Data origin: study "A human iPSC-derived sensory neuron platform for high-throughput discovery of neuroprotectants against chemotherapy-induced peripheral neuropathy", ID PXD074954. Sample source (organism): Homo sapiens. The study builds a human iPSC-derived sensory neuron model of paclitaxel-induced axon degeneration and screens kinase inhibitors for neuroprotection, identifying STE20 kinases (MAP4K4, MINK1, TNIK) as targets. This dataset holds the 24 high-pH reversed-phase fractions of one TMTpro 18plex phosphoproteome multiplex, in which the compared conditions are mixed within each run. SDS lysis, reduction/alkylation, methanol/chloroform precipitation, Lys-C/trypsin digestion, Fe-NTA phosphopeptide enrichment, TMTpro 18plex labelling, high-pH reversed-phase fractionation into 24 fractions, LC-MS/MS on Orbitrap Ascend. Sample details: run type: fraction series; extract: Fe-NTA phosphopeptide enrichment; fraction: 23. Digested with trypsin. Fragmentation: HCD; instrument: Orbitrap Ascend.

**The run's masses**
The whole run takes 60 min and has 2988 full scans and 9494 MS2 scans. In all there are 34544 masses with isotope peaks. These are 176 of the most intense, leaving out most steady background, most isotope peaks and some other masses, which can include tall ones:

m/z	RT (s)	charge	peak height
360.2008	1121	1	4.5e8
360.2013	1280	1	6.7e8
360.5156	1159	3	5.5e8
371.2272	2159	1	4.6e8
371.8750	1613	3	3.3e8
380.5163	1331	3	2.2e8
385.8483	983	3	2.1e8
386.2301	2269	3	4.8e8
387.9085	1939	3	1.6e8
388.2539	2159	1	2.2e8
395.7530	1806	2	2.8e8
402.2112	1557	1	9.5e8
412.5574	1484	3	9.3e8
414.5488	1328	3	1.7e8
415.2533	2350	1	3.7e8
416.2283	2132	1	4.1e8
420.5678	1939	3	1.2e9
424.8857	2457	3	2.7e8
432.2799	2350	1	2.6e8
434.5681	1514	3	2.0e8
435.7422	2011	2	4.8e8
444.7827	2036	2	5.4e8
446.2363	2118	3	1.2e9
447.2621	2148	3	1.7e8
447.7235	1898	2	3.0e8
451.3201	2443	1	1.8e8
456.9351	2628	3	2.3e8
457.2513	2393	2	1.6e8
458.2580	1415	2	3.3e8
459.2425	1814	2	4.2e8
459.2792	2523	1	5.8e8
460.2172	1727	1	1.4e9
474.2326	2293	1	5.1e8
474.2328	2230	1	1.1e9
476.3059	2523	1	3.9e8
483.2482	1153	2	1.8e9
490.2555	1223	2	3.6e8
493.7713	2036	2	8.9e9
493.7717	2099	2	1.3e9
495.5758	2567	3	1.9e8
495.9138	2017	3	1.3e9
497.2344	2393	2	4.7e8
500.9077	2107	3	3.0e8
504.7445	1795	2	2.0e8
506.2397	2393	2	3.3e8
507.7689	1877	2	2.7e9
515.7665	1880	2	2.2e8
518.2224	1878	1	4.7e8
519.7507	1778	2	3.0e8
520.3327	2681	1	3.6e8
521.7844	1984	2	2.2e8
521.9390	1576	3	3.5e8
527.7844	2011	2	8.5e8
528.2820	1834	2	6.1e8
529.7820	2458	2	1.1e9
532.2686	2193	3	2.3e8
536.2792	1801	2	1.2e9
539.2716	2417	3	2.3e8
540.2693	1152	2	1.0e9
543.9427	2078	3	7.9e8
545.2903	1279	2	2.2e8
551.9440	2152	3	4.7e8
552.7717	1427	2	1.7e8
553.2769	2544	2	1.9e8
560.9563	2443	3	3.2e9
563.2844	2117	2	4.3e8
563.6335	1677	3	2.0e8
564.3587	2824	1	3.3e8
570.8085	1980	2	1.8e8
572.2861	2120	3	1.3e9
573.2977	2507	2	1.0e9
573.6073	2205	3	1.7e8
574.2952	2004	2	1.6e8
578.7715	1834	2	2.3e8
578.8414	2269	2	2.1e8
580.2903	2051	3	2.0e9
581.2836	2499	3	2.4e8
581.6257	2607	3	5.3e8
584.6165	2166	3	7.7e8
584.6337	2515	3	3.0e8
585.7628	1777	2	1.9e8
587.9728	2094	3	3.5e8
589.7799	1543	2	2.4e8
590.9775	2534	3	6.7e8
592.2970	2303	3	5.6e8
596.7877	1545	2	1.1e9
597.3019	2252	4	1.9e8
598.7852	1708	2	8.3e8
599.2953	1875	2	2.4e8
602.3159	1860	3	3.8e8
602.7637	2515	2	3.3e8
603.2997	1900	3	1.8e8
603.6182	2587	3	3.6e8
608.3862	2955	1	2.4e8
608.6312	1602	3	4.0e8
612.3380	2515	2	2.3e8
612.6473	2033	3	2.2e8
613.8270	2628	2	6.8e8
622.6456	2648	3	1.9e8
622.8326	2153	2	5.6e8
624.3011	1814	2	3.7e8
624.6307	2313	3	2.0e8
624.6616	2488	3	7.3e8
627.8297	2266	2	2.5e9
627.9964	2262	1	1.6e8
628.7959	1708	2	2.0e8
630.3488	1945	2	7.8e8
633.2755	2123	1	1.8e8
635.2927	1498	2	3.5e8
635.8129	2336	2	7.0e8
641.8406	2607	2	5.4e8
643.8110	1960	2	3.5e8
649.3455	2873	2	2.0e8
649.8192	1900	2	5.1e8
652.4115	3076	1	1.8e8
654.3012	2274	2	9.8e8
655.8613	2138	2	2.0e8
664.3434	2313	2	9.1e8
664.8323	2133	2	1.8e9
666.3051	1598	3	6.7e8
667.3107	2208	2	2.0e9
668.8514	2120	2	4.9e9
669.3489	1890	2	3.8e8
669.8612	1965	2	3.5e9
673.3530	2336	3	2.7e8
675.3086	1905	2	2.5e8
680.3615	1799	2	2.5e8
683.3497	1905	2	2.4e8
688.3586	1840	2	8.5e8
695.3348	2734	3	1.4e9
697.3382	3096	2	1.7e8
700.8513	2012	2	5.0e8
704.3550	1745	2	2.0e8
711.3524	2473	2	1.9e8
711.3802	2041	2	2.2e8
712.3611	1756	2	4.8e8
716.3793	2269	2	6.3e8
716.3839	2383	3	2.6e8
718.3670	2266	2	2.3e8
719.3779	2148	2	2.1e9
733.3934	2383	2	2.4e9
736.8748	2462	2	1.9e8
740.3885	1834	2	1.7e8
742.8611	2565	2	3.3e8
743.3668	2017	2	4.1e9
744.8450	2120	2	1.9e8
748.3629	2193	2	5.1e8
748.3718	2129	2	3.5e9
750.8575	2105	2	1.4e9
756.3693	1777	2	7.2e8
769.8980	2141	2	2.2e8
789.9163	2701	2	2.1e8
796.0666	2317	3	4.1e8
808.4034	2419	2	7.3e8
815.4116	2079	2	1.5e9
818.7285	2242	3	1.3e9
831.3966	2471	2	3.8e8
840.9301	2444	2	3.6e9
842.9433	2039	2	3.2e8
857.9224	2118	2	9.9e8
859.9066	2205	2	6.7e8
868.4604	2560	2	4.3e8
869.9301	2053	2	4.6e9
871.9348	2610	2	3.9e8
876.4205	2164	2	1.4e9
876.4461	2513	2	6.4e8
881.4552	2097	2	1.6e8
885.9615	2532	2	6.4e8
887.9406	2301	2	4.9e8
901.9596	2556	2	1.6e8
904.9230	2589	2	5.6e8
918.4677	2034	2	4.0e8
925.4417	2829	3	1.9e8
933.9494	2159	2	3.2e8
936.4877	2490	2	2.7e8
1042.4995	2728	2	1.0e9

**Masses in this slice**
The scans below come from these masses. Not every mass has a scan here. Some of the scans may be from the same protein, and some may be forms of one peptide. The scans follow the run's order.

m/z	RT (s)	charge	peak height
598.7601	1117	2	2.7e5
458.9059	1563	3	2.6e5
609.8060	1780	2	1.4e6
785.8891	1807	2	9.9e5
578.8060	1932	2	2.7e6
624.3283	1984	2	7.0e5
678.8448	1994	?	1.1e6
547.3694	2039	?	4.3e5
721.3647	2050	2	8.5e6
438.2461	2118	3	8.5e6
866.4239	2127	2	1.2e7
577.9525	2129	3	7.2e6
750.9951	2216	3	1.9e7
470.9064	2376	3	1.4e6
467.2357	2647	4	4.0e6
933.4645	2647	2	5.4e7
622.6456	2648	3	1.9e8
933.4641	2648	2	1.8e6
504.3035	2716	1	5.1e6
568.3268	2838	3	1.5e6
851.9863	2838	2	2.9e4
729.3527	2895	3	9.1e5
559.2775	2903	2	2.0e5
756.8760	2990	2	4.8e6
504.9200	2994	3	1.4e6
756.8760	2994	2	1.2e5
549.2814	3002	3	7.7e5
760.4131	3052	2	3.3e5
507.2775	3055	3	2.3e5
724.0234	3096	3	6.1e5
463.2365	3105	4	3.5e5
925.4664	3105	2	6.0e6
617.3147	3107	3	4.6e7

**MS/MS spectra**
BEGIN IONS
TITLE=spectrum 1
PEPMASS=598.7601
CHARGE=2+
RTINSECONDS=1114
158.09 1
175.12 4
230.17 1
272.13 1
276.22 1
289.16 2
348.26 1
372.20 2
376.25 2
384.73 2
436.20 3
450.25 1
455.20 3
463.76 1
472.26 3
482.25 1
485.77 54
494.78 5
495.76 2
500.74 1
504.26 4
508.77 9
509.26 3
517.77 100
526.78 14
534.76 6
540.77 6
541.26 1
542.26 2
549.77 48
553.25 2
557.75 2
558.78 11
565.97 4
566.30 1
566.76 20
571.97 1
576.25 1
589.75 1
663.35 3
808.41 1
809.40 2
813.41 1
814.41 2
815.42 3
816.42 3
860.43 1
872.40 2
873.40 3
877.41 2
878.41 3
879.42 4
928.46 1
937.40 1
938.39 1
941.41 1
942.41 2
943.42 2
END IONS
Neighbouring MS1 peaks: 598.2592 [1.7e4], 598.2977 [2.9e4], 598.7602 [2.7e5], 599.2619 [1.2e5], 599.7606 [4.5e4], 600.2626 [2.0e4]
Match: [TMTpro]-AM[Oxidation]GT[Phospho]M[Oxidation]NR (secure)
Protein: Charged multivesicular body protein 2a (CHMP2A, O43633)
Fragment assignments:
- 549.77: precursor-H3PO4++
- 566.76: precursor-CH4SO++
- 175.12: y1
- 663.35: b4-H3PO4
- 436.20: y3
- 376.25: b1
- 372.20: y3-CH4SO
- 289.16: y2
- 589.75: precursor-H2O++
- 348.26: a1
- 272.13: y2-NH3
- 158.09: y1-NH3
- 576.25: y5-H3PO4

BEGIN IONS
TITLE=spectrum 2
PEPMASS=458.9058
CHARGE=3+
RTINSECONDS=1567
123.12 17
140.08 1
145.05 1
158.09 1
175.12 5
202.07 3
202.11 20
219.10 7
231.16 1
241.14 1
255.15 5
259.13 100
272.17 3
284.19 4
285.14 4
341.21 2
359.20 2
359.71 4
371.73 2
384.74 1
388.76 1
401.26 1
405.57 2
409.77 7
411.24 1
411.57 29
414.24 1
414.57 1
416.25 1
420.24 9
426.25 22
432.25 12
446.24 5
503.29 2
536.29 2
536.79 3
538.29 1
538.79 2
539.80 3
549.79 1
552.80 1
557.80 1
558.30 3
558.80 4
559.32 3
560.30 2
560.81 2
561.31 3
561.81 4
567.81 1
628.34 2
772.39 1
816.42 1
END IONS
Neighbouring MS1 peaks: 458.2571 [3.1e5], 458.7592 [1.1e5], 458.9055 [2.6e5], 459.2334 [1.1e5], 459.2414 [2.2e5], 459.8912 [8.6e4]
Match: [TMTpro]-RSTS[Phospho]LSSPR (favoured) or [TMTpro]-RS[Phospho]TSLSSPR (outside chance) or [TMTpro]-RST[Phospho]SLSSPR (outside chance)
Protein: E3 ubiquitin-protein ligase Topors (TOPORS, Q9NS56)
Fragment assignments for the leading candidate:
- 426.25: precursor-H3PO4+++
- 446.24: y4
- 255.15: y2-NH3
- 175.12: y1
- 359.71: b4-H3PO4++
- 559.32: y5
- 272.17: y2
- 628.34: y6-H3PO4
- 359.20: y3
- 503.29: b7-H3PO4++
- 231.16: b1++
- 158.09: y1-NH3
- 816.42: y8-H3PO4

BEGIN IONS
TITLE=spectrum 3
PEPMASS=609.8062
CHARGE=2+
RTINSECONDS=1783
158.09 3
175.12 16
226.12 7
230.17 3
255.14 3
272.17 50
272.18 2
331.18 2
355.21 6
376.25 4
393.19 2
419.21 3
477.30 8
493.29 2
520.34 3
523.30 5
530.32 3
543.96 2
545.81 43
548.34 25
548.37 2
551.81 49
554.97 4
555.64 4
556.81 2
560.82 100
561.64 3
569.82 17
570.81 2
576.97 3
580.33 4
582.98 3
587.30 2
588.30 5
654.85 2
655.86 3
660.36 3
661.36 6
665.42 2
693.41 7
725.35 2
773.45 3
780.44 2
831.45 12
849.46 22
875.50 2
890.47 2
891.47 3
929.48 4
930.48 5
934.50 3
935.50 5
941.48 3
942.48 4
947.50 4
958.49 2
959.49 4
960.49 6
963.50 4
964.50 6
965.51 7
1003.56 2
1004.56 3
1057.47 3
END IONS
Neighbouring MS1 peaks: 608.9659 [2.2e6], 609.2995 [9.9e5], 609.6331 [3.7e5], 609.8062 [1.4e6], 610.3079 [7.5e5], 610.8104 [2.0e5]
Match: [TMTpro]-STSLSS[Phospho]PR (secure)
Protein: E3 ubiquitin-protein ligase Topors (TOPORS, Q9NS56)
Fragment assignments:
- 560.82: precursor-H3PO4++
- 272.17: y2
- 849.46: b6-H3PO4
- 175.12: y1
- 693.41: b4
- 580.33: b3
- 255.14: y2-NH3
- 158.09: y1-NH3
- 493.29: b2
- 665.42: a4
- 780.44: b5

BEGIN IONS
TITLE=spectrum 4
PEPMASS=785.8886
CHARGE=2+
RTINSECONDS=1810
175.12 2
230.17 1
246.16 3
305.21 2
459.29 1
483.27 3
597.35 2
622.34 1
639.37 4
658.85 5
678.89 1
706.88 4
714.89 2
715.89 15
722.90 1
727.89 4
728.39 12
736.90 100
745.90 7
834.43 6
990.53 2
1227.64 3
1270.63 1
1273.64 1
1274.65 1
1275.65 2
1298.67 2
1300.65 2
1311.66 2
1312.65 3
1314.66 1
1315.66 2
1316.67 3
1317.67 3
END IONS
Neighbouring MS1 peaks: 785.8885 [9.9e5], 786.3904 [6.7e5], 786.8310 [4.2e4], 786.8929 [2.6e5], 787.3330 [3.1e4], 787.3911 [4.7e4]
Match: [TMTpro]-PGPYDRPGT[Phospho]AR (secure)
Protein: Heterogeneous nuclear ribonucleoprotein F (HNRNPF, P52597)
Fragment assignments:
- 736.90: precursor-H3PO4++
- 834.43: b5
- 639.37: y6-H3PO4
- 246.16: y2
- 483.27: y5-H3PO4
- 1227.64: b9-H3PO4
- 175.12: y1
- 1298.67: b10-H3PO4
- 990.53: b6
- 305.21: cleaved tag
- 459.29: b2

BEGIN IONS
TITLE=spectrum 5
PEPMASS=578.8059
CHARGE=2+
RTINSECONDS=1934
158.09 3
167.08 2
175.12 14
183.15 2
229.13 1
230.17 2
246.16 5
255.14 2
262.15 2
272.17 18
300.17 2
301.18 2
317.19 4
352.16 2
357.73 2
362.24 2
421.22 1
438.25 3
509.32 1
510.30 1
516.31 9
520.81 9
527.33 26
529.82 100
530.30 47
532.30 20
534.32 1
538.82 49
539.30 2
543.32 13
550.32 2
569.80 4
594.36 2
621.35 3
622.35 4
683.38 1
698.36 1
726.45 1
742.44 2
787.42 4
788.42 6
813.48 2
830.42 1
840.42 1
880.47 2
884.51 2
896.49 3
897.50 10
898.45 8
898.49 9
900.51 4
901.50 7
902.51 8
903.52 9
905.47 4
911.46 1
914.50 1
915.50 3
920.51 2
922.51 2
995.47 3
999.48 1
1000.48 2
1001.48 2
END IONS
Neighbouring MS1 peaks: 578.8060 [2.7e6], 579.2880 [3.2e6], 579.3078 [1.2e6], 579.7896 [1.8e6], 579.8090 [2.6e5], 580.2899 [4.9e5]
Match: [TMTpro]-TGS[Phospho]PLAAR (probable) or [TMTpro]-T[Phospho]GSPLAAR (outside chance)
Protein: Interferon-induced helicase C domain-containing protein 1 (IFIH1, Q9BYX4)
Fragment assignments for the leading candidate:
- 529.82: precursor-H3PO4++
- 527.33: y5
- 532.30: b3-H3PO4
- 175.12: y1
- 246.16: y2
- 569.80: precursor-H2O++
- 317.19: y3
- 158.09: y1-NH3
- 884.51: b7-H3PO4
- 813.48: b6-H3PO4
- 742.44: b5-H3PO4
- 300.17: y3-NH3
- 840.42: b5
- 229.13: y2-NH3
- 911.46: b6
- 510.30: y5-NH3

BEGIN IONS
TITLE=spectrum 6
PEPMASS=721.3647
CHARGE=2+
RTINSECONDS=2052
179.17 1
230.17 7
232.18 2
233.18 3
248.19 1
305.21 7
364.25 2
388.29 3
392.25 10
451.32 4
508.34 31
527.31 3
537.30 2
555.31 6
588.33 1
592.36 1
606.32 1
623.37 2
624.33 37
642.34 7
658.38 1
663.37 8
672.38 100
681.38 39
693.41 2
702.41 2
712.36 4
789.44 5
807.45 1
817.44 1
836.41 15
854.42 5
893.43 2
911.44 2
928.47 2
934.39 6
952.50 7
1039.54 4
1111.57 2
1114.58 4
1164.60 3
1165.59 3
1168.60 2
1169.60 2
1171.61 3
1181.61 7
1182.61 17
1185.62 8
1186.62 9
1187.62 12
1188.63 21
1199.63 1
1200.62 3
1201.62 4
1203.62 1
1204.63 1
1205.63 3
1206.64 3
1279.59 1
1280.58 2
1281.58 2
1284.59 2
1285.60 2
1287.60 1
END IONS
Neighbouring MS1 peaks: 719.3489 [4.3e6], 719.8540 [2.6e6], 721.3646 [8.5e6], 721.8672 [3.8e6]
Match: [TMTpro]-SYS[Phospho]PDGK[TMTpro] (secure)
Protein: Matrin-3 (MATR3, P43243)
Fragment assignments:
- 672.38: precursor-H3PO4++
- 624.33: b3-H3PO4
- 508.34: y2
- 836.41: b5-H3PO4
- 392.25: b1
- 952.50: y6-H3PO4
- 305.21: cleaved tag
- 555.31: b2
- 934.39: b5
- 789.44: y5-H3PO4
- 712.36: precursor-H2O++
- 451.32: y1
- 527.31: a2
- 702.41: y4-H2O
- 623.37: y3
- 364.25: a1
- 893.43: b6-H3PO4
- 537.30: b2-H2O

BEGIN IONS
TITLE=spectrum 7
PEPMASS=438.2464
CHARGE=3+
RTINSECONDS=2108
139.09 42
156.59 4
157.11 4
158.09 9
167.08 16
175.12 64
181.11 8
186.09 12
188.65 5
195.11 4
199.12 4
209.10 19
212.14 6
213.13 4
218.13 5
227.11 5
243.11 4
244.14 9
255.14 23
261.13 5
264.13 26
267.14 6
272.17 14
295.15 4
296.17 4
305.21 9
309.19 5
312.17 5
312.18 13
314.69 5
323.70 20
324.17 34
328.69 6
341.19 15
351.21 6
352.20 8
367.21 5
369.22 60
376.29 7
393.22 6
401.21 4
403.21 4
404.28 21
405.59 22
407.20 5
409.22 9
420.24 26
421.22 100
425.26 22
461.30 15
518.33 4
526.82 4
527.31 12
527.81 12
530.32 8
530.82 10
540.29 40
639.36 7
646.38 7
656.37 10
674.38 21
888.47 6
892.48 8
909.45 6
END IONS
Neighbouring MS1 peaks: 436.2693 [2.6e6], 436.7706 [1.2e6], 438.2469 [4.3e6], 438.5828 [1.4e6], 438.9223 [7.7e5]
Match: [TMTpro]-VGGS[Dehydrated]SVDLHR (uncertain) or [TMTpro]-VGGSS[Dehydrated]VDLHR (uncertain)
Protein: Catenin delta-1 (CTNND1, O60716)
Fragment assignments for the leading candidate:
- 175.12: y1
- 540.29: y4
- 425.26: y3
- 674.38: b5
- 404.28: b1
- 461.30: b2
- 312.18: y2
- 656.37: b5-H2O
- 305.21: cleaved tag
- 158.09: y1-NH3
- 376.29: a1
- 639.36: y5
- 646.38: a5
- 888.47: b7
- 909.45: y9
- 156.59: y2++
- 295.15: y2-NH3
- 213.13: y3++
- 518.33: b3
- 157.11: y1-H2O

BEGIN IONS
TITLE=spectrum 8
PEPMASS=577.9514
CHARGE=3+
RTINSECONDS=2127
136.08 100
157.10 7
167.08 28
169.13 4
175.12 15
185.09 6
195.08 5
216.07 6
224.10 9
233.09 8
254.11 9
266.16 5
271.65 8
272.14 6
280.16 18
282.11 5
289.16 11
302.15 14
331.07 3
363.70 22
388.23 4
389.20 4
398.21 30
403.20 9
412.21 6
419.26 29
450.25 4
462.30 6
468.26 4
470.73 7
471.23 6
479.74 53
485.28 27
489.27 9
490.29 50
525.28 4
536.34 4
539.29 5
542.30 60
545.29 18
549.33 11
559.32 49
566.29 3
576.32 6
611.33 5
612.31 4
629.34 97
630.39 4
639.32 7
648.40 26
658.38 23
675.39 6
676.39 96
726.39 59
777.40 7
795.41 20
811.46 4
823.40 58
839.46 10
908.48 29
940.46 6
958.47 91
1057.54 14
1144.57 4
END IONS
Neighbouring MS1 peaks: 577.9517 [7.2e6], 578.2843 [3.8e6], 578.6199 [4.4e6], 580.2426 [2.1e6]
Match: [TMTpro]-NASVYS[Phospho]PSGPVNR (secure)
Protein: E3 ubiquitin-protein ligase Topors (TOPORS, Q9NS56)
Fragment assignments:
- 136.08: imm. Y
- 629.34: y6
- 676.39: b4
- 958.47: y9-H3PO4
- 542.30: y5
- 726.39: y7
- 479.74: y9-H3PO4++
- 490.29: b2
- 559.32: b3-H2O
- 398.21: y8-H3PO4++
- 419.26: b1
- 908.48: b6-H3PO4
- 167.08: internal PS-H2O
- 485.28: y4
- 648.40: a4
- 658.38: b4-H2O
- 363.70: y7++
- 795.41: y8-H3PO4
- 545.29: precursor-H3PO4+++
- 175.12: y1
- 1057.54: y10-H3PO4
- 289.16: y2
- 549.33: a3
- 839.46: b5
- 157.10: internal PS-CO
- 462.30: a2
- 185.09: internal PS
- 272.14: y2-NH3
- 611.33: y6-H2O
- 1144.57: y11-H3PO4
- 468.26: y4-NH3
- 388.23: y3
- 612.31: y6-NH3
- 525.28: y5-NH3
- 811.46: a5
- 331.07: internal YS[Phospho]

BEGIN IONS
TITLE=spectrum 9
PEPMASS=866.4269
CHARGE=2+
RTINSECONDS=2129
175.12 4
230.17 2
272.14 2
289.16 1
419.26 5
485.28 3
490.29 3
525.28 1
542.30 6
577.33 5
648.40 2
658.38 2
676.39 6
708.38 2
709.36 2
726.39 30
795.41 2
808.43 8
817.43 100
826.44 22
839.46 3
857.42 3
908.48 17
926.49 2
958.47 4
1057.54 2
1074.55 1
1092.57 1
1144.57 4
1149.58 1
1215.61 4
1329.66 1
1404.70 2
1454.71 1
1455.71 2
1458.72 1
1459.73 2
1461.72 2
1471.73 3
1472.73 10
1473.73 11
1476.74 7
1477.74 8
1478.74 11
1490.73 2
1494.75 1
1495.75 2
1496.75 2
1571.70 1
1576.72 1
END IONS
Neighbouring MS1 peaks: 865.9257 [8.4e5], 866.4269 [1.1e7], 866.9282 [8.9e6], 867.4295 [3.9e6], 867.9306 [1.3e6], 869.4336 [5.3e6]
Same neutral mass as scan 8, in a different charge state and at about the same time. The peaks in common include that scan's b2, b4, b5, y1, y2, y4, y5 and y7.
Match: [TMTpro]-NASVYS[Phospho]PSGPVNR (secure)
Protein: E3 ubiquitin-protein ligase Topors (TOPORS, Q9NS56)
Fragment assignments:
- 817.43: precursor-H3PO4++
- 726.39: y7
- 908.48: b6-H3PO4
- 676.39: b4
- 542.30: y5
- 577.33: b3
- 419.26: b1
- 958.47: y9-H3PO4
- 175.12: y1
- 1215.61: y12-H3PO4
- 1144.57: y11-H3PO4
- 857.42: precursor-H2O++
- 490.29: b2
- 839.46: b5
- 485.28: y4
- 795.41: y8-H3PO4
- 1057.54: y10-H3PO4
- 708.38: y7-H2O
- 648.40: a4
- 272.14: y2-NH3
- 658.38: b4-H2O
- 709.36: y7-NH3
- 1149.58: b9-H3PO4
- 525.28: y5-NH3
- 289.16: y2
- 1092.57: b8-H3PO4

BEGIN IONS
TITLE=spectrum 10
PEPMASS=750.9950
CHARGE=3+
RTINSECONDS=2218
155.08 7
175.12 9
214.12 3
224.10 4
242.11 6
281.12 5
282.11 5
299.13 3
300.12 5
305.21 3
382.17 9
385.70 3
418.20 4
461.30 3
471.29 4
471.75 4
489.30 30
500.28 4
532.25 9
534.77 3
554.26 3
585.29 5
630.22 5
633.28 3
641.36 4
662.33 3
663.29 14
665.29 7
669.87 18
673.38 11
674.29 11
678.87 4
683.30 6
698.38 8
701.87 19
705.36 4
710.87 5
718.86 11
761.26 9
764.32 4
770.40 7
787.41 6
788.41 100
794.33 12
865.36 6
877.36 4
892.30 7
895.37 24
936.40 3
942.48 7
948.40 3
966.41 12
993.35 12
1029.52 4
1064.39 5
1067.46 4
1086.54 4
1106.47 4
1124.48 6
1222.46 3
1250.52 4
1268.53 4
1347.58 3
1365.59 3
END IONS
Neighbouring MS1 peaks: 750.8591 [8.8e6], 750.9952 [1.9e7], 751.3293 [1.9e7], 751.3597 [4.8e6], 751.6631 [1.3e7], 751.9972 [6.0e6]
Match: [TMTpro]-PSPSDPGSGTATMMNSSS[Phospho]R (outside chance) or [TMTpro]-PSPSDPGSGTATMMNSS[Phospho]SR (outside chance) or [TMTpro]-PSPSDPGSGTATMMNS[Phospho]SSR (outside chance)
Protein: Transport and Golgi organization protein 1 homolog (MIA3, Q5JRA6)
Fragment assignments for the leading candidate:
- 788.41: b5
- 489.30: b2
- 895.37: y8-H3PO4
- 663.29: y6-H3PO4
- 966.41: y9-H3PO4
- 993.35: y8
- 794.33: y7-H3PO4
- 673.38: b4
- 532.25: y5-H3PO4
- 175.12: y1
- 761.26: y6
- 942.48: b7
- 770.40: b5-H2O
- 155.08: internal PG
- 892.30: y7
- 1124.48: y11-H3PO4
- 242.11: internal PGS
- 683.30: y14-H3PO4++
- 630.22: y5
- 300.12: internal PSD
- 1064.39: y9
- 282.11: internal PSD-H2O
- 1067.46: y10-H3PO4
- 1029.52: b8
- 471.29: b2-H2O
- 418.20: y4-H3PO4
- 1268.53: y13-H3PO4
- 224.10: internal PGS-H2O
- 1086.54: b9
- 1365.59: y14-H3PO4
- 461.30: a2
- 299.13: internal PGSG
- 1222.46: y11
- 305.21: cleaved tag

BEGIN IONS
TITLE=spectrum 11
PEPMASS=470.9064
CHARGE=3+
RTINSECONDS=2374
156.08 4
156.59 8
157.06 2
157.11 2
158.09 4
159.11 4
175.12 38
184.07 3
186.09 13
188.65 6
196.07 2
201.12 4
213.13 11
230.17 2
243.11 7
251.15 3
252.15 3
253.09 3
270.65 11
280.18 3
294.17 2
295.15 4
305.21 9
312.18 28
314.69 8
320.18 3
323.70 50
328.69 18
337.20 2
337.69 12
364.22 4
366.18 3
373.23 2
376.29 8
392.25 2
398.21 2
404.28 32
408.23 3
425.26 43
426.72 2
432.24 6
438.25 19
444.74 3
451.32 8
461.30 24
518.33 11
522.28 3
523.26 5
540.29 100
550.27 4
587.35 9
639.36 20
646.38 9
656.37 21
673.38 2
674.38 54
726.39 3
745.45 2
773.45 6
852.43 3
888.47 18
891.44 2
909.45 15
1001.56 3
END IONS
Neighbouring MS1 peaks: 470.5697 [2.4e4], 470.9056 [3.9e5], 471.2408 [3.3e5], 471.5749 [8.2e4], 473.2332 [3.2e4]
Match: [TMTpro]-VGGS[Phospho]SVDLHR (probable) or [TMTpro]-VGGSS[Phospho]VDLHR (outside chance)
Protein: Catenin delta-1 (CTNND1, O60716)
Fragment assignments for the leading candidate:
- 540.29: y4
- 674.38: b5-H3PO4
- 425.26: y3
- 175.12: y1
- 404.28: b1
- 312.18: y2
- 461.30: b2
- 639.36: y5
- 438.25: precursor-H3PO4+++
- 888.47: b7-H3PO4
- 909.45: y9-H3PO4
- 213.13: y3++
- 518.33: b3
- 270.65: y4++
- 587.35: b4-H3PO4
- 305.21: cleaved tag
- 156.59: y2++
- 376.29: a1
- 773.45: b6-H3PO4
- 523.26: y4-NH3
- 295.15: y2-NH3
- 158.09: y1-NH3
- 320.18: y5++
- 408.23: y3-NH3
- 1001.56: b8-H3PO4
- 522.28: y4-H2O
- 366.18: internal DLH
- 852.43: y8-H3PO4
- 251.15: internal LH
- 726.39: y6
- 398.21: y7-H3PO4++
- 294.17: y2-H2O
- 426.72: y8-H3PO4++
- 157.11: y1-H2O

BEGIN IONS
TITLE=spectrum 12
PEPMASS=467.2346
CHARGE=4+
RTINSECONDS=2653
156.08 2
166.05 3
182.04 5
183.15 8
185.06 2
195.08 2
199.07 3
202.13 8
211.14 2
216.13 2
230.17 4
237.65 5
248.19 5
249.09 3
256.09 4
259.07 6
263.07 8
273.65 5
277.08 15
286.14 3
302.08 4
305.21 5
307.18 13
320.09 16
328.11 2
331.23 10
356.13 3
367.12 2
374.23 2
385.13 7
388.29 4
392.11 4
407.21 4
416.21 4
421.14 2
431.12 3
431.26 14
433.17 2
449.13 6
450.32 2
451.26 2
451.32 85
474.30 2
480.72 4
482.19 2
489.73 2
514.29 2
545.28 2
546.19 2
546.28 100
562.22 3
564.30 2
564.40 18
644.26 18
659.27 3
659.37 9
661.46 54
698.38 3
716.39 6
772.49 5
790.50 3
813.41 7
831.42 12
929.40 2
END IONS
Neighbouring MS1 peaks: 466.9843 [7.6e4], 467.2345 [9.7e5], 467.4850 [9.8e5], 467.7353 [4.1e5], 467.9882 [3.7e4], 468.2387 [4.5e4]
Match: [TMTpro]-S[Phospho]GDLGDM[Oxidation]EPLK[TMTpro] (secure)
Protein: Catenin delta-1 (CTNND1, O60716)
Fragment assignments:
- 546.28: b3-H3PO4
- 451.32: y1
- 661.46: y3
- 564.40: y2
- 644.26: b3
- 320.09: internal GDM[Oxidation]
- 277.08: internal M[Oxidation]E
- 431.26: b2-H3PO4
- 831.42: b6-H3PO4
- 331.23: y3++
- 659.37: b4-H3PO4
- 183.15: internal PL-CO
- 263.07: internal DM[Oxidation]
- 259.07: internal M[Oxidation]E-H2O
- 449.13: internal GDM[Oxidation]E
- 716.39: b5-H3PO4
- 305.21: cleaved tag
- 772.49: y4-H2O
- 392.11: internal DM[Oxidation]E
- 790.50: y4
- 249.09: internal M[Oxidation]E-CO
- 286.14: internal GDL
- 929.40: b6
- 433.17: internal LGDM[Oxidation]
- 211.14: internal PL

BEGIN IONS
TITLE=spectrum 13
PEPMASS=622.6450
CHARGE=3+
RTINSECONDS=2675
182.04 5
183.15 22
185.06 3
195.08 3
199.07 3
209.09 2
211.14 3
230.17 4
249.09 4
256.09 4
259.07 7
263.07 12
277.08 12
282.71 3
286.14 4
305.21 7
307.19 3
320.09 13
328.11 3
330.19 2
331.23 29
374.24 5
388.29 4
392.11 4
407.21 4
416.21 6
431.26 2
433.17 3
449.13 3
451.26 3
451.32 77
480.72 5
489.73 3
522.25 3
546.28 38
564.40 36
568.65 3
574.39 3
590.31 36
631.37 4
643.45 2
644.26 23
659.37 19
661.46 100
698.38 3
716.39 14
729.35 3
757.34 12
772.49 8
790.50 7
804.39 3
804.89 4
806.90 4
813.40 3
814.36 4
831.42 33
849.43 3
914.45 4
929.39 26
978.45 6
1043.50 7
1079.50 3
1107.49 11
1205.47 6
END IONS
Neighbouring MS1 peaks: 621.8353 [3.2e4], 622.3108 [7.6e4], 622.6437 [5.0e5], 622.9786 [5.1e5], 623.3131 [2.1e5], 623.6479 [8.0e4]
Same neutral mass as scan 12, at another charge and at about the same time. Shared peaks include that scan's b3, b6, y1, y2, y3, y3++ and y4.
Match: [TMTpro]-S[Phospho]GDLGDM[Oxidation]EPLK[TMTpro] (secure)
Protein: Catenin delta-1 (CTNND1, O60716)
Fragment assignments:
- 661.46: y3
- 451.32: y1
- 546.28: b3-H3PO4
- 564.40: y2
- 831.42: b6-H3PO4
- 331.23: y3++
- 929.39: b6
- 644.26: b3
- 183.15: internal PL-CO
- 659.37: b4-H3PO4
- 716.39: b5-H3PO4
- 320.09: internal GDM[Oxidation]
- 277.08: internal M[Oxidation]E
- 757.34: b4
- 263.07: internal DM[Oxidation]
- 1107.49: b8-H3PO4
- 772.49: y4-H2O
- 259.07: internal M[Oxidation]E-H2O
- 790.50: y4
- 305.21: cleaved tag
- 1205.47: b8
- 978.45: b7-H3PO4
- 814.36: b5
- 286.14: internal GDL
- 392.11: internal DM[Oxidation]E
- 249.09: internal M[Oxidation]E-CO
- 433.17: internal LGDM[Oxidation]
- 729.35: a4
- 282.71: y2++
- 211.14: internal PL
- 449.13: internal GDM[Oxidation]E
- 431.26: b2-H3PO4
- 643.45: y3-H2O

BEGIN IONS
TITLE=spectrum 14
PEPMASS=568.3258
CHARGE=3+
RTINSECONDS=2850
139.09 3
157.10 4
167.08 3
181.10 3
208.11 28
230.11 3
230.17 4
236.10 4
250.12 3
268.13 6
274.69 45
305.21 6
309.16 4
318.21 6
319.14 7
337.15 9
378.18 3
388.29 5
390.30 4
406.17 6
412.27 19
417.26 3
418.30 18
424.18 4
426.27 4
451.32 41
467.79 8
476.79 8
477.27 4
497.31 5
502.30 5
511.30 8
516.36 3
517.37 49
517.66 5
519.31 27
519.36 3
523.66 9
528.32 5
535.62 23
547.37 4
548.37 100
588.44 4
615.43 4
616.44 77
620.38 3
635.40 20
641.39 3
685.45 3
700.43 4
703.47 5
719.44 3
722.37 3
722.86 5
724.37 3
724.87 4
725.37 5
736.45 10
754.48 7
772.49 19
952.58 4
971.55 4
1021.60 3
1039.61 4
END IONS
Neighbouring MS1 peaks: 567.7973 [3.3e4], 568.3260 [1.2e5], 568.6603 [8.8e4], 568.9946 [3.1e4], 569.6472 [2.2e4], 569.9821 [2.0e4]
Match: [TMTpro]-LVVSS[Phospho]PTSPK[TMTpro] (secure)
Protein: Pleckstrin homology domain-containing family M member 1 (PLEKHM1, Q9Y4G2)
Fragment assignments:
- 548.37: y2
- 616.44: b3
- 517.37: b2
- 274.69: y2++
- 451.32: y1
- 635.40: y3
- 772.49: b5-H3PO4
- 418.30: b1
- 736.45: y4
- 318.21: y3++
- 305.21: cleaved tag
- 703.47: b4
- 588.44: a3
- 390.30: a1
- 685.45: b4-H2O
- 417.26: y5++

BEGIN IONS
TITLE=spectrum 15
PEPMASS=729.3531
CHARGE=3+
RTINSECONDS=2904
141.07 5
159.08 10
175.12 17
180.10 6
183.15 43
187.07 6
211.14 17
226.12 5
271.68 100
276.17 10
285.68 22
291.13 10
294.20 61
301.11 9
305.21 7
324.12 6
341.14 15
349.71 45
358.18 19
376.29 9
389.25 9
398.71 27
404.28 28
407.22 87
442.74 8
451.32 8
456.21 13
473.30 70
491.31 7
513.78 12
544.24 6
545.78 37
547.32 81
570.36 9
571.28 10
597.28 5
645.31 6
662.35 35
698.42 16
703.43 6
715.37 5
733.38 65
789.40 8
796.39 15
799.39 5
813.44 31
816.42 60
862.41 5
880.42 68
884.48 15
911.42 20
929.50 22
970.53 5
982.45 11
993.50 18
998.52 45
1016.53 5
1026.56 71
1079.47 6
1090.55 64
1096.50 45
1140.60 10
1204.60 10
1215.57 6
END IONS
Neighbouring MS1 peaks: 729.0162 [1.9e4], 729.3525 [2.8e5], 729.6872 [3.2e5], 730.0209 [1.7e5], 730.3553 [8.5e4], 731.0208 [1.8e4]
Match: [TMTpro]-VS[Phospho]PQDANPLM[Oxidation]AN[Deamidated]GTLTR (probable)
Protein: Catenin delta-1 (CTNND1, O60716)
Fragment assignments:
- 547.32: y5
- 1026.56: y10-CH4SO
- 473.30: b2-H3PO4
- 880.42: y8
- 733.38: y7
- 1090.55: y10
- 816.42: y8-CH4SO
- 1096.50: b7
- 998.52: b7-H3PO4
- 183.15: internal PL-CO
- 545.78: y10++
- 662.35: y6
- 813.44: b5-H3PO4
- 404.28: b1
- 929.50: y9-CH4SO
- 911.42: b5
- 358.18: internal PLM[Oxidation]
- 993.50: y9
- 211.14: internal PL
- 175.12: y1
- 698.42: b4-H3PO4
- 341.14: internal PQD
- 796.39: b4
- 884.48: b6-H3PO4
- 513.78: y10-CH4SO++
- 982.45: b6
- 1140.60: y11-CH4SO
- 1204.60: y11
- 276.17: y2
- 159.08: internal GT
- 571.28: b2
- 376.29: a1
- 389.25: y3
- 301.11: internal DAN
- 570.36: b3-H3PO4
- 305.21: cleaved tag
- 544.24: internal PLM[Oxidation]AN[Deamidated]
- 1079.47: b7-NH3
- 187.07: internal DA
- 862.41: y8-H2O
- 141.07: internal GT-H2O
- 226.12: internal PQ
- 715.37: y7-H2O

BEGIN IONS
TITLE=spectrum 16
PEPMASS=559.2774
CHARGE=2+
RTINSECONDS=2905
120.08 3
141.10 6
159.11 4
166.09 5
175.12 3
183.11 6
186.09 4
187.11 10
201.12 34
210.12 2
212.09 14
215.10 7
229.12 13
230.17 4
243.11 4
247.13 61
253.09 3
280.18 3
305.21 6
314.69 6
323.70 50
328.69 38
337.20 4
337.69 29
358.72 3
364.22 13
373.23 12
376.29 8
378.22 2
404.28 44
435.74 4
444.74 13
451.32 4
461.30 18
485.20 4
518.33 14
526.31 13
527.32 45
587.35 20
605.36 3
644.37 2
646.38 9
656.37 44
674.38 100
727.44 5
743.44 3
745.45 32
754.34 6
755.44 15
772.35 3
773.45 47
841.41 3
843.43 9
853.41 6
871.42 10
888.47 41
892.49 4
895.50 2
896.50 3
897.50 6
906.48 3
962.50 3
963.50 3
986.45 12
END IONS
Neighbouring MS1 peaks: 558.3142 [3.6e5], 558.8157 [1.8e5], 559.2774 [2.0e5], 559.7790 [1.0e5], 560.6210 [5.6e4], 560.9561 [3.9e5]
Against scan 11, this peptide measures about 293.16 Da lighter. Shared peaks include that scan's b1, b2 and b3. Shifted by that mass: that scan's y4 to 247.13 (y2 here).
Match: [TMTpro]-VGGSS[Phospho]VDL (uncertain) or [TMTpro]-VGGS[Phospho]SVDL (uncertain)
Protein: Catenin delta-1 (CTNND1, O60716)
Fragment assignments for the leading candidate:
- 674.38: b5-H3PO4
- 247.13: y2
- 773.45: b6-H3PO4
- 404.28: b1
- 888.47: b7-H3PO4
- 587.35: b4-H2O
- 461.30: b2
- 518.33: b3
- 229.12: y2-H2O
- 986.45: b7
- 187.11: internal VD-CO
- 871.42: b6
- 843.43: a6
- 376.29: a1
- 215.10: internal VD
- 853.41: b6-H2O
- 754.34: b5-H2O
- 305.21: cleaved tag
- 772.35: b5
- 605.36: b4

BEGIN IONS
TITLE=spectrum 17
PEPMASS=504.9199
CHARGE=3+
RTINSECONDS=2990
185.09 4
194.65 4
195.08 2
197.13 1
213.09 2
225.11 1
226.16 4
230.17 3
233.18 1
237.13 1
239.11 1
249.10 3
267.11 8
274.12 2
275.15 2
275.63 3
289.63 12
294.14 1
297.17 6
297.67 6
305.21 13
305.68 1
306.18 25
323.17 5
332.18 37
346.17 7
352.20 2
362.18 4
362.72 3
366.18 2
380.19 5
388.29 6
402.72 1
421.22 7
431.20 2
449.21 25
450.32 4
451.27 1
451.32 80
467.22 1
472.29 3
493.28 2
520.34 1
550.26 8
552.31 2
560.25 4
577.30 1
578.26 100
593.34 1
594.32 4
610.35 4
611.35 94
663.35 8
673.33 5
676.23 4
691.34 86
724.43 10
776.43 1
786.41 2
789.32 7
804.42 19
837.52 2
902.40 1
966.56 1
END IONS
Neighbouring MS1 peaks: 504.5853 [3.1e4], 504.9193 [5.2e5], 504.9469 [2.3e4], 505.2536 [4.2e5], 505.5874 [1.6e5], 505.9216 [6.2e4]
Match: [Acetyl]-S[Phospho]TVHEILC[Carbamidomethyl]K[TMTpro] (probable) or [Acetyl]-ST[Phospho]VHEILC[Carbamidomethyl]K[TMTpro] (outside chance)
Protein: Annexin A2 (ANXA2, P07355) (or a close relative)
Fragment assignments for the leading candidate:
- 578.26: b5-H3PO4
- 611.35: y2
- 691.34: b6-H3PO4
- 451.32: y1
- 449.21: b4-H3PO4
- 306.18: y2++
- 804.42: b7-H3PO4
- 305.21: cleaved tag
- 289.63: b5-H3PO4++
- 724.43: y3
- 267.11: internal HE
- 789.32: b6
- 346.17: b6-H3PO4++
- 297.67: y2-NH3++
- 380.19: internal HEI
- 594.32: y2-NH3
- 226.16: y1++
- 676.23: b5
- 362.18: internal HEI-H2O
- 362.72: y3++
- 249.10: internal HE-H2O
- 213.09: b2-H3PO4
- 274.12: internal LC[Carbamidomethyl]
- 366.18: internal VHE
- 493.28: internal HEIL
- 552.31: y6++
- 837.52: y4
- 239.11: internal HE-CO
- 225.11: b4-H3PO4++
- 237.13: internal VH
- 402.72: b7-H3PO4++
- 467.22: internal TVHE
- 902.40: b7
- 593.34: y2-H2O
- 966.56: y5

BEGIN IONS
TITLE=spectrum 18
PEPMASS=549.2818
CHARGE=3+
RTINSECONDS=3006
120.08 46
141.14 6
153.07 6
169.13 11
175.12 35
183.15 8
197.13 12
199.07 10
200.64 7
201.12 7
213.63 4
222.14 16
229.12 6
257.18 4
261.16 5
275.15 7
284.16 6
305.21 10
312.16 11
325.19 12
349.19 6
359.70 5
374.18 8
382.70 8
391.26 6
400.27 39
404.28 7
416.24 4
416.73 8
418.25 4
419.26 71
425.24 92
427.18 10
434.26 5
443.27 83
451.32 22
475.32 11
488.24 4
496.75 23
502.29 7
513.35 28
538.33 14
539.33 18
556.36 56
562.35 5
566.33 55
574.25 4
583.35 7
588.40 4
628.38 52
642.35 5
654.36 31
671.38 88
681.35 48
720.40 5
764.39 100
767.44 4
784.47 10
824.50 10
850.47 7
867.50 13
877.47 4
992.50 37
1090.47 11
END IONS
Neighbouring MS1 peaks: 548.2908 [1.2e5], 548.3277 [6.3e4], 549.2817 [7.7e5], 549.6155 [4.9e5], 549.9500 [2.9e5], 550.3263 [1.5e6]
Match: no reliable match

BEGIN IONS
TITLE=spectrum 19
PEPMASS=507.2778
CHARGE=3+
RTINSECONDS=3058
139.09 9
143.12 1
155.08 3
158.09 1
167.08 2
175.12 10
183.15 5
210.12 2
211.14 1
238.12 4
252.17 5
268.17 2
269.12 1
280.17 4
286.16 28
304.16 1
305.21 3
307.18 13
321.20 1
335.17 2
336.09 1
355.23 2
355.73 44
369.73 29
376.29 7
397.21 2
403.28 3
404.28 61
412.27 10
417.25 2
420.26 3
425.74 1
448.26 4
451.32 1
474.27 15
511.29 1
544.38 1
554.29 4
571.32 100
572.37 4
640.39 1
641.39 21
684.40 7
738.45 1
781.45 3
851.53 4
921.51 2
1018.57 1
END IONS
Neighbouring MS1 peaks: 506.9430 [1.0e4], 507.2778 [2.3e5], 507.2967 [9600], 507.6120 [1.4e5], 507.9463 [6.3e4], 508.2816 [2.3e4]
Match: [TMTpro]-VPAS[Phospho]PLPGLER (secure)
Protein: Serine/threonine-protein kinase MARK2 (MARK2, Q7KZI7)
Fragment assignments:
- 571.32: y5
- 404.28: b1
- 286.16: y5++
- 641.39: b4-H3PO4
- 474.27: y4
- 175.12: y1
- 376.29: a1
- 684.40: y6
- 183.15: internal PL-CO
- 554.29: y5-NH3
- 851.53: b6-H3PO4
- 572.37: b3
- 155.08: internal PG
- 305.21: cleaved tag
- 781.45: y7
- 397.21: internal PGLE
- 268.17: internal LPG
- 921.51: y9-H3PO4
- 417.25: y3
- 738.45: b5-H3PO4
- 336.09: internal PAS[Phospho]
- 1018.57: y10-H3PO4
- 304.16: y2
- 158.09: y1-NH3
- 425.74: y8-H3PO4++
- 211.14: internal PL
- 544.38: a3

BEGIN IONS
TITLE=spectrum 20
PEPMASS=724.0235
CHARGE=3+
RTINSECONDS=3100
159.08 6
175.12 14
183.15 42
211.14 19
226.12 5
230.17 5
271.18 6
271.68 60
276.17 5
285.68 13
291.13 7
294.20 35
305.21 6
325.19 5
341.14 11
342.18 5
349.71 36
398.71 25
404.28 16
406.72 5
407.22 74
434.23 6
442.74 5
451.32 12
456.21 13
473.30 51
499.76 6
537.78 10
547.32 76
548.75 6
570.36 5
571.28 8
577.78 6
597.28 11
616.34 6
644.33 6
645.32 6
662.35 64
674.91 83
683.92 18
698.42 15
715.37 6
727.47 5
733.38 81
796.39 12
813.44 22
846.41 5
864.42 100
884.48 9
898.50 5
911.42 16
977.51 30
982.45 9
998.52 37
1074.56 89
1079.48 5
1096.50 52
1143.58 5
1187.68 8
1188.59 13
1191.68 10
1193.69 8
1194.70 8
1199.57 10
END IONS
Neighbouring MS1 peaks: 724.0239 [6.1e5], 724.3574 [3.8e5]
Relative to scan 15, the neutral mass is about 15.99 Da lighter. Shared peaks include that scan's b5, b6, b7, y1, y2, y5, y6 and y7. Moved by the same mass, divided by the ion's charge: scan 15's y8 to 864.42, y9 to 977.51, y10 to 1074.56, y10++ to 537.78.
Match: [TMTpro]-VS[Phospho]PQDANPLMAN[Deamidated]GTLTR (probable)
Protein: Catenin delta-1 (CTNND1, O60716)
Fragment assignments:
- 864.42: y8
- 1074.56: y10
- 733.38: y7
- 547.32: y5
- 662.35: y6
- 1096.50: b7
- 473.30: b2-H3PO4
- 183.15: internal PL-CO
- 998.52: b7-H3PO4
- 977.51: y9
- 813.44: b5-H3PO4
- 211.14: internal PL
- 911.42: b5
- 404.28: b1
- 698.42: b4-H3PO4
- 175.12: y1
- 796.39: b4
- 341.14: internal PQD
- 537.78: y10++
- 982.45: b6
- 884.48: b6-H3PO4
- 571.28: b2
- 715.37: y7-H2O
- 305.21: cleaved tag
- 159.08: internal GT
- 645.32: y6-NH3
- 644.33: y6-H2O
- 570.36: b3-H3PO4
- 325.19: internal NPL
- 226.12: internal PQ
- 846.41: y8-H2O
- 342.18: internal PLM
- 1079.48: b7-NH3
- 276.17: y2

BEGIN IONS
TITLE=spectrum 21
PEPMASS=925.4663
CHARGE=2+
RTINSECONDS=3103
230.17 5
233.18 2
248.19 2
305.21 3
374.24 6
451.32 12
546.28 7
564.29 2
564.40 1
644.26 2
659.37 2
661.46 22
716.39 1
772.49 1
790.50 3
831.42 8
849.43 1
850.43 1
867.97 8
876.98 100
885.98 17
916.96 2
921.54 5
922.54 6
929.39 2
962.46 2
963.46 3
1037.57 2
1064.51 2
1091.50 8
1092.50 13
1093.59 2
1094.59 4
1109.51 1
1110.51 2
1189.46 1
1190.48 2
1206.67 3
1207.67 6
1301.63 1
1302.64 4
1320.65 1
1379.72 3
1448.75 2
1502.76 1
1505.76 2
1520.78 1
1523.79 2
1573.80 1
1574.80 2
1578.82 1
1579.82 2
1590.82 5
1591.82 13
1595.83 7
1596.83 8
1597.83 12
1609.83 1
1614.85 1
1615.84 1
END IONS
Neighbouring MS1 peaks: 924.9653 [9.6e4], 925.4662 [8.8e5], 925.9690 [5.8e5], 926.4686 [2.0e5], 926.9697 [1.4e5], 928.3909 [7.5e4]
Against scan 12, the neutral mass is about 15.99 Da lighter. Shared peaks include that scan's b3, b6, y1, y2, y3 and y4.
Match: [TMTpro]-S[Phospho]GDLGDMEPLK[TMTpro] (secure)
Protein: Catenin delta-1 (CTNND1, O60716)
Fragment assignments:
- 661.46: y3
- 451.32: y1
- 831.42: b6-H3PO4
- 1091.50: b8-H3PO4
- 546.28: b3-H3PO4
- 922.54: y5 iso1
- 921.54: y5
- 305.21: cleaved tag
- 790.50: y4
- 1206.67: y8
- 644.26: b3
- 962.46: b7-H3PO4
- 929.39: b6
- 659.37: b4-H3PO4
- 1093.59: y7
- 772.49: y4-H2O
- 716.39: b5-H3PO4
- 564.40: y2
- 1301.63: b10-H3PO4

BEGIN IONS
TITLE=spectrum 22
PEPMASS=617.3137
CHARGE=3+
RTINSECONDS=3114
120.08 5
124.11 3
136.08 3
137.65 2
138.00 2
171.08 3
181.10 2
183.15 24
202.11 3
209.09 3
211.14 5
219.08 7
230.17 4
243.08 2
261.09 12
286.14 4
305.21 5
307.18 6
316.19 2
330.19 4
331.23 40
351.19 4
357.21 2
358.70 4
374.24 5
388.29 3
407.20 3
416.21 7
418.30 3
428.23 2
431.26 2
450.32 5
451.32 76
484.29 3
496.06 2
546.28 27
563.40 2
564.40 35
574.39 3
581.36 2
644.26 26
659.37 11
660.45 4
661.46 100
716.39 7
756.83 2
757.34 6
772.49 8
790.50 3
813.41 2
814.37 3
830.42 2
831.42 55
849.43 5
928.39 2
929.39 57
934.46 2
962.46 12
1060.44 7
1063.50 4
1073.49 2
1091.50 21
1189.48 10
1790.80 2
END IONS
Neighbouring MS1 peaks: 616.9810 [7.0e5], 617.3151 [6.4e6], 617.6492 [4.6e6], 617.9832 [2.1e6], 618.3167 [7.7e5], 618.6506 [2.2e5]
The same neutral mass as scan 21, at another charge and at about the same time. The peaks in common include scan 21's b3, b6, y1, y2, y3 and y4.
Match: [TMTpro]-S[Phospho]GDLGDMEPLK[TMTpro] (secure)
Protein: Catenin delta-1 (CTNND1, O60716)
Fragment assignments:
- 661.46: y3
- 451.32: y1
- 929.39: b6
- 831.42: b6-H3PO4
- 331.23: y3++
- 564.40: y2
- 546.28: b3-H3PO4
- 644.26: b3
- 183.15: internal PL-CO
- 1091.50: b8-H3PO4
- 261.09: internal ME
- 962.46: b7-H3PO4
- 659.37: b4-H3PO4
- 1189.48: b8
- 772.49: y4-H2O
- 1060.44: b7
- 716.39: b5-H3PO4
- 757.34: b4
- 305.21: cleaved tag
- 211.14: internal PL
- 286.14: internal GDL
- 790.50: y4
- 814.37: b5
- 431.26: b2-H3PO4
- 243.08: internal ME-H2O

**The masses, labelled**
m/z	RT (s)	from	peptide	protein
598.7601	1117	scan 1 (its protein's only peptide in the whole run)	[TMTpro]-AM[Oxidation]GT[Phospho]M[Oxidation]NR	CHMP2A (rests on one peptide)
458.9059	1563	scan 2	[TMTpro]-RSTS[Phospho]LSSPR (site uncertain)	TOPORS
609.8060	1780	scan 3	[TMTpro]-STSLSS[Phospho]PR	TOPORS
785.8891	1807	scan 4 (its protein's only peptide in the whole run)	[TMTpro]-PGPYDRPGT[Phospho]AR	HNRNPF (rests on one peptide)
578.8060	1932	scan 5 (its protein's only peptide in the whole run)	[TMTpro]-TGS[Phospho]PLAAR (site uncertain)	IFIH1 (rests on one peptide)
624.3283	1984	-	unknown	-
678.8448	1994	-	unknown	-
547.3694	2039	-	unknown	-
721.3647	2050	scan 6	[TMTpro]-SYS[Phospho]PDGK[TMTpro]	MATR3
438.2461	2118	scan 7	[TMTpro]-VGGS[Dehydrated]SVDLHR (site uncertain)	CTNND1
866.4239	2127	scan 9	[TMTpro]-NASVYS[Phospho]PSGPVNR	TOPORS
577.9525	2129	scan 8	[TMTpro]-NASVYS[Phospho]PSGPVNR	TOPORS
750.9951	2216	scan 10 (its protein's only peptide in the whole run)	[TMTpro]-PSPSDPGSGTATMMNSSS[Phospho]R (site uncertain)	MIA3 (rests on one peptide)
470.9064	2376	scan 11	[TMTpro]-VGGS[Phospho]SVDLHR (site uncertain)	CTNND1
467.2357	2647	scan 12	[TMTpro]-S[Phospho]GDLGDM[Oxidation]EPLK[TMTpro]	CTNND1
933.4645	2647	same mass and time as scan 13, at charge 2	[TMTpro]-S[Phospho]GDLGDM[Oxidation]EPLK[TMTpro]	CTNND1
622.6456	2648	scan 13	[TMTpro]-S[Phospho]GDLGDM[Oxidation]EPLK[TMTpro]	CTNND1
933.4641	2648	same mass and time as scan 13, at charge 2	[TMTpro]-S[Phospho]GDLGDM[Oxidation]EPLK[TMTpro]	CTNND1
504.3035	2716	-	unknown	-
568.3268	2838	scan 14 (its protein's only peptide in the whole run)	[TMTpro]-LVVSS[Phospho]PTSPK[TMTpro]	PLEKHM1 (rests on one peptide)
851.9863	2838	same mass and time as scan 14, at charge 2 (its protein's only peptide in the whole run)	[TMTpro]-LVVSS[Phospho]PTSPK[TMTpro]	PLEKHM1 (rests on one peptide)
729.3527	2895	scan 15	[TMTpro]-VS[Phospho]PQDANPLM[Oxidation]AN[Deamidated]GTLTR	CTNND1
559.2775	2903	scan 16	[TMTpro]-VGGSS[Phospho]VDL (site uncertain)	CTNND1
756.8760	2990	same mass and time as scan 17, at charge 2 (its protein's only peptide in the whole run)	[Acetyl]-S[Phospho]TVHEILC[Carbamidomethyl]K[TMTpro] (site uncertain)	ANXA2 (or a close relative) (rests on one peptide)
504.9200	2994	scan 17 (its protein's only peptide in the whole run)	[Acetyl]-S[Phospho]TVHEILC[Carbamidomethyl]K[TMTpro] (site uncertain)	ANXA2 (or a close relative) (rests on one peptide)
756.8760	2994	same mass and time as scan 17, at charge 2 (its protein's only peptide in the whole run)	[Acetyl]-S[Phospho]TVHEILC[Carbamidomethyl]K[TMTpro] (site uncertain)	ANXA2 (or a close relative) (rests on one peptide)
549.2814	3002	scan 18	unknown	-
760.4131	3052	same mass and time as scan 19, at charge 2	[TMTpro]-VPAS[Phospho]PLPGLER	MARK2
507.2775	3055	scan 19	[TMTpro]-VPAS[Phospho]PLPGLER	MARK2
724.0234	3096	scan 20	[TMTpro]-VS[Phospho]PQDANPLMAN[Deamidated]GTLTR	CTNND1
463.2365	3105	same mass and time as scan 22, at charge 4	[TMTpro]-S[Phospho]GDLGDMEPLK[TMTpro]	CTNND1
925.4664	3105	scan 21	[TMTpro]-S[Phospho]GDLGDMEPLK[TMTpro]	CTNND1
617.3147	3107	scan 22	[TMTpro]-S[Phospho]GDLGDMEPLK[TMTpro]	CTNND1

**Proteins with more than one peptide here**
- Scans 2, 3, 8 and 9: 3 peptides of E3 ubiquitin-protein ligase Topors (TOPORS, Q9NS56). These scans cover residues 189-201 and 564-572 of its 1045 residues.
- Scans 7, 11, 12, 13, 15, 16, 20, 21 and 22: 4 peptides of Catenin delta-1 (CTNND1, O60716). These scans cover residues 46-62, 265-274 and 920-930 of its 968 residues.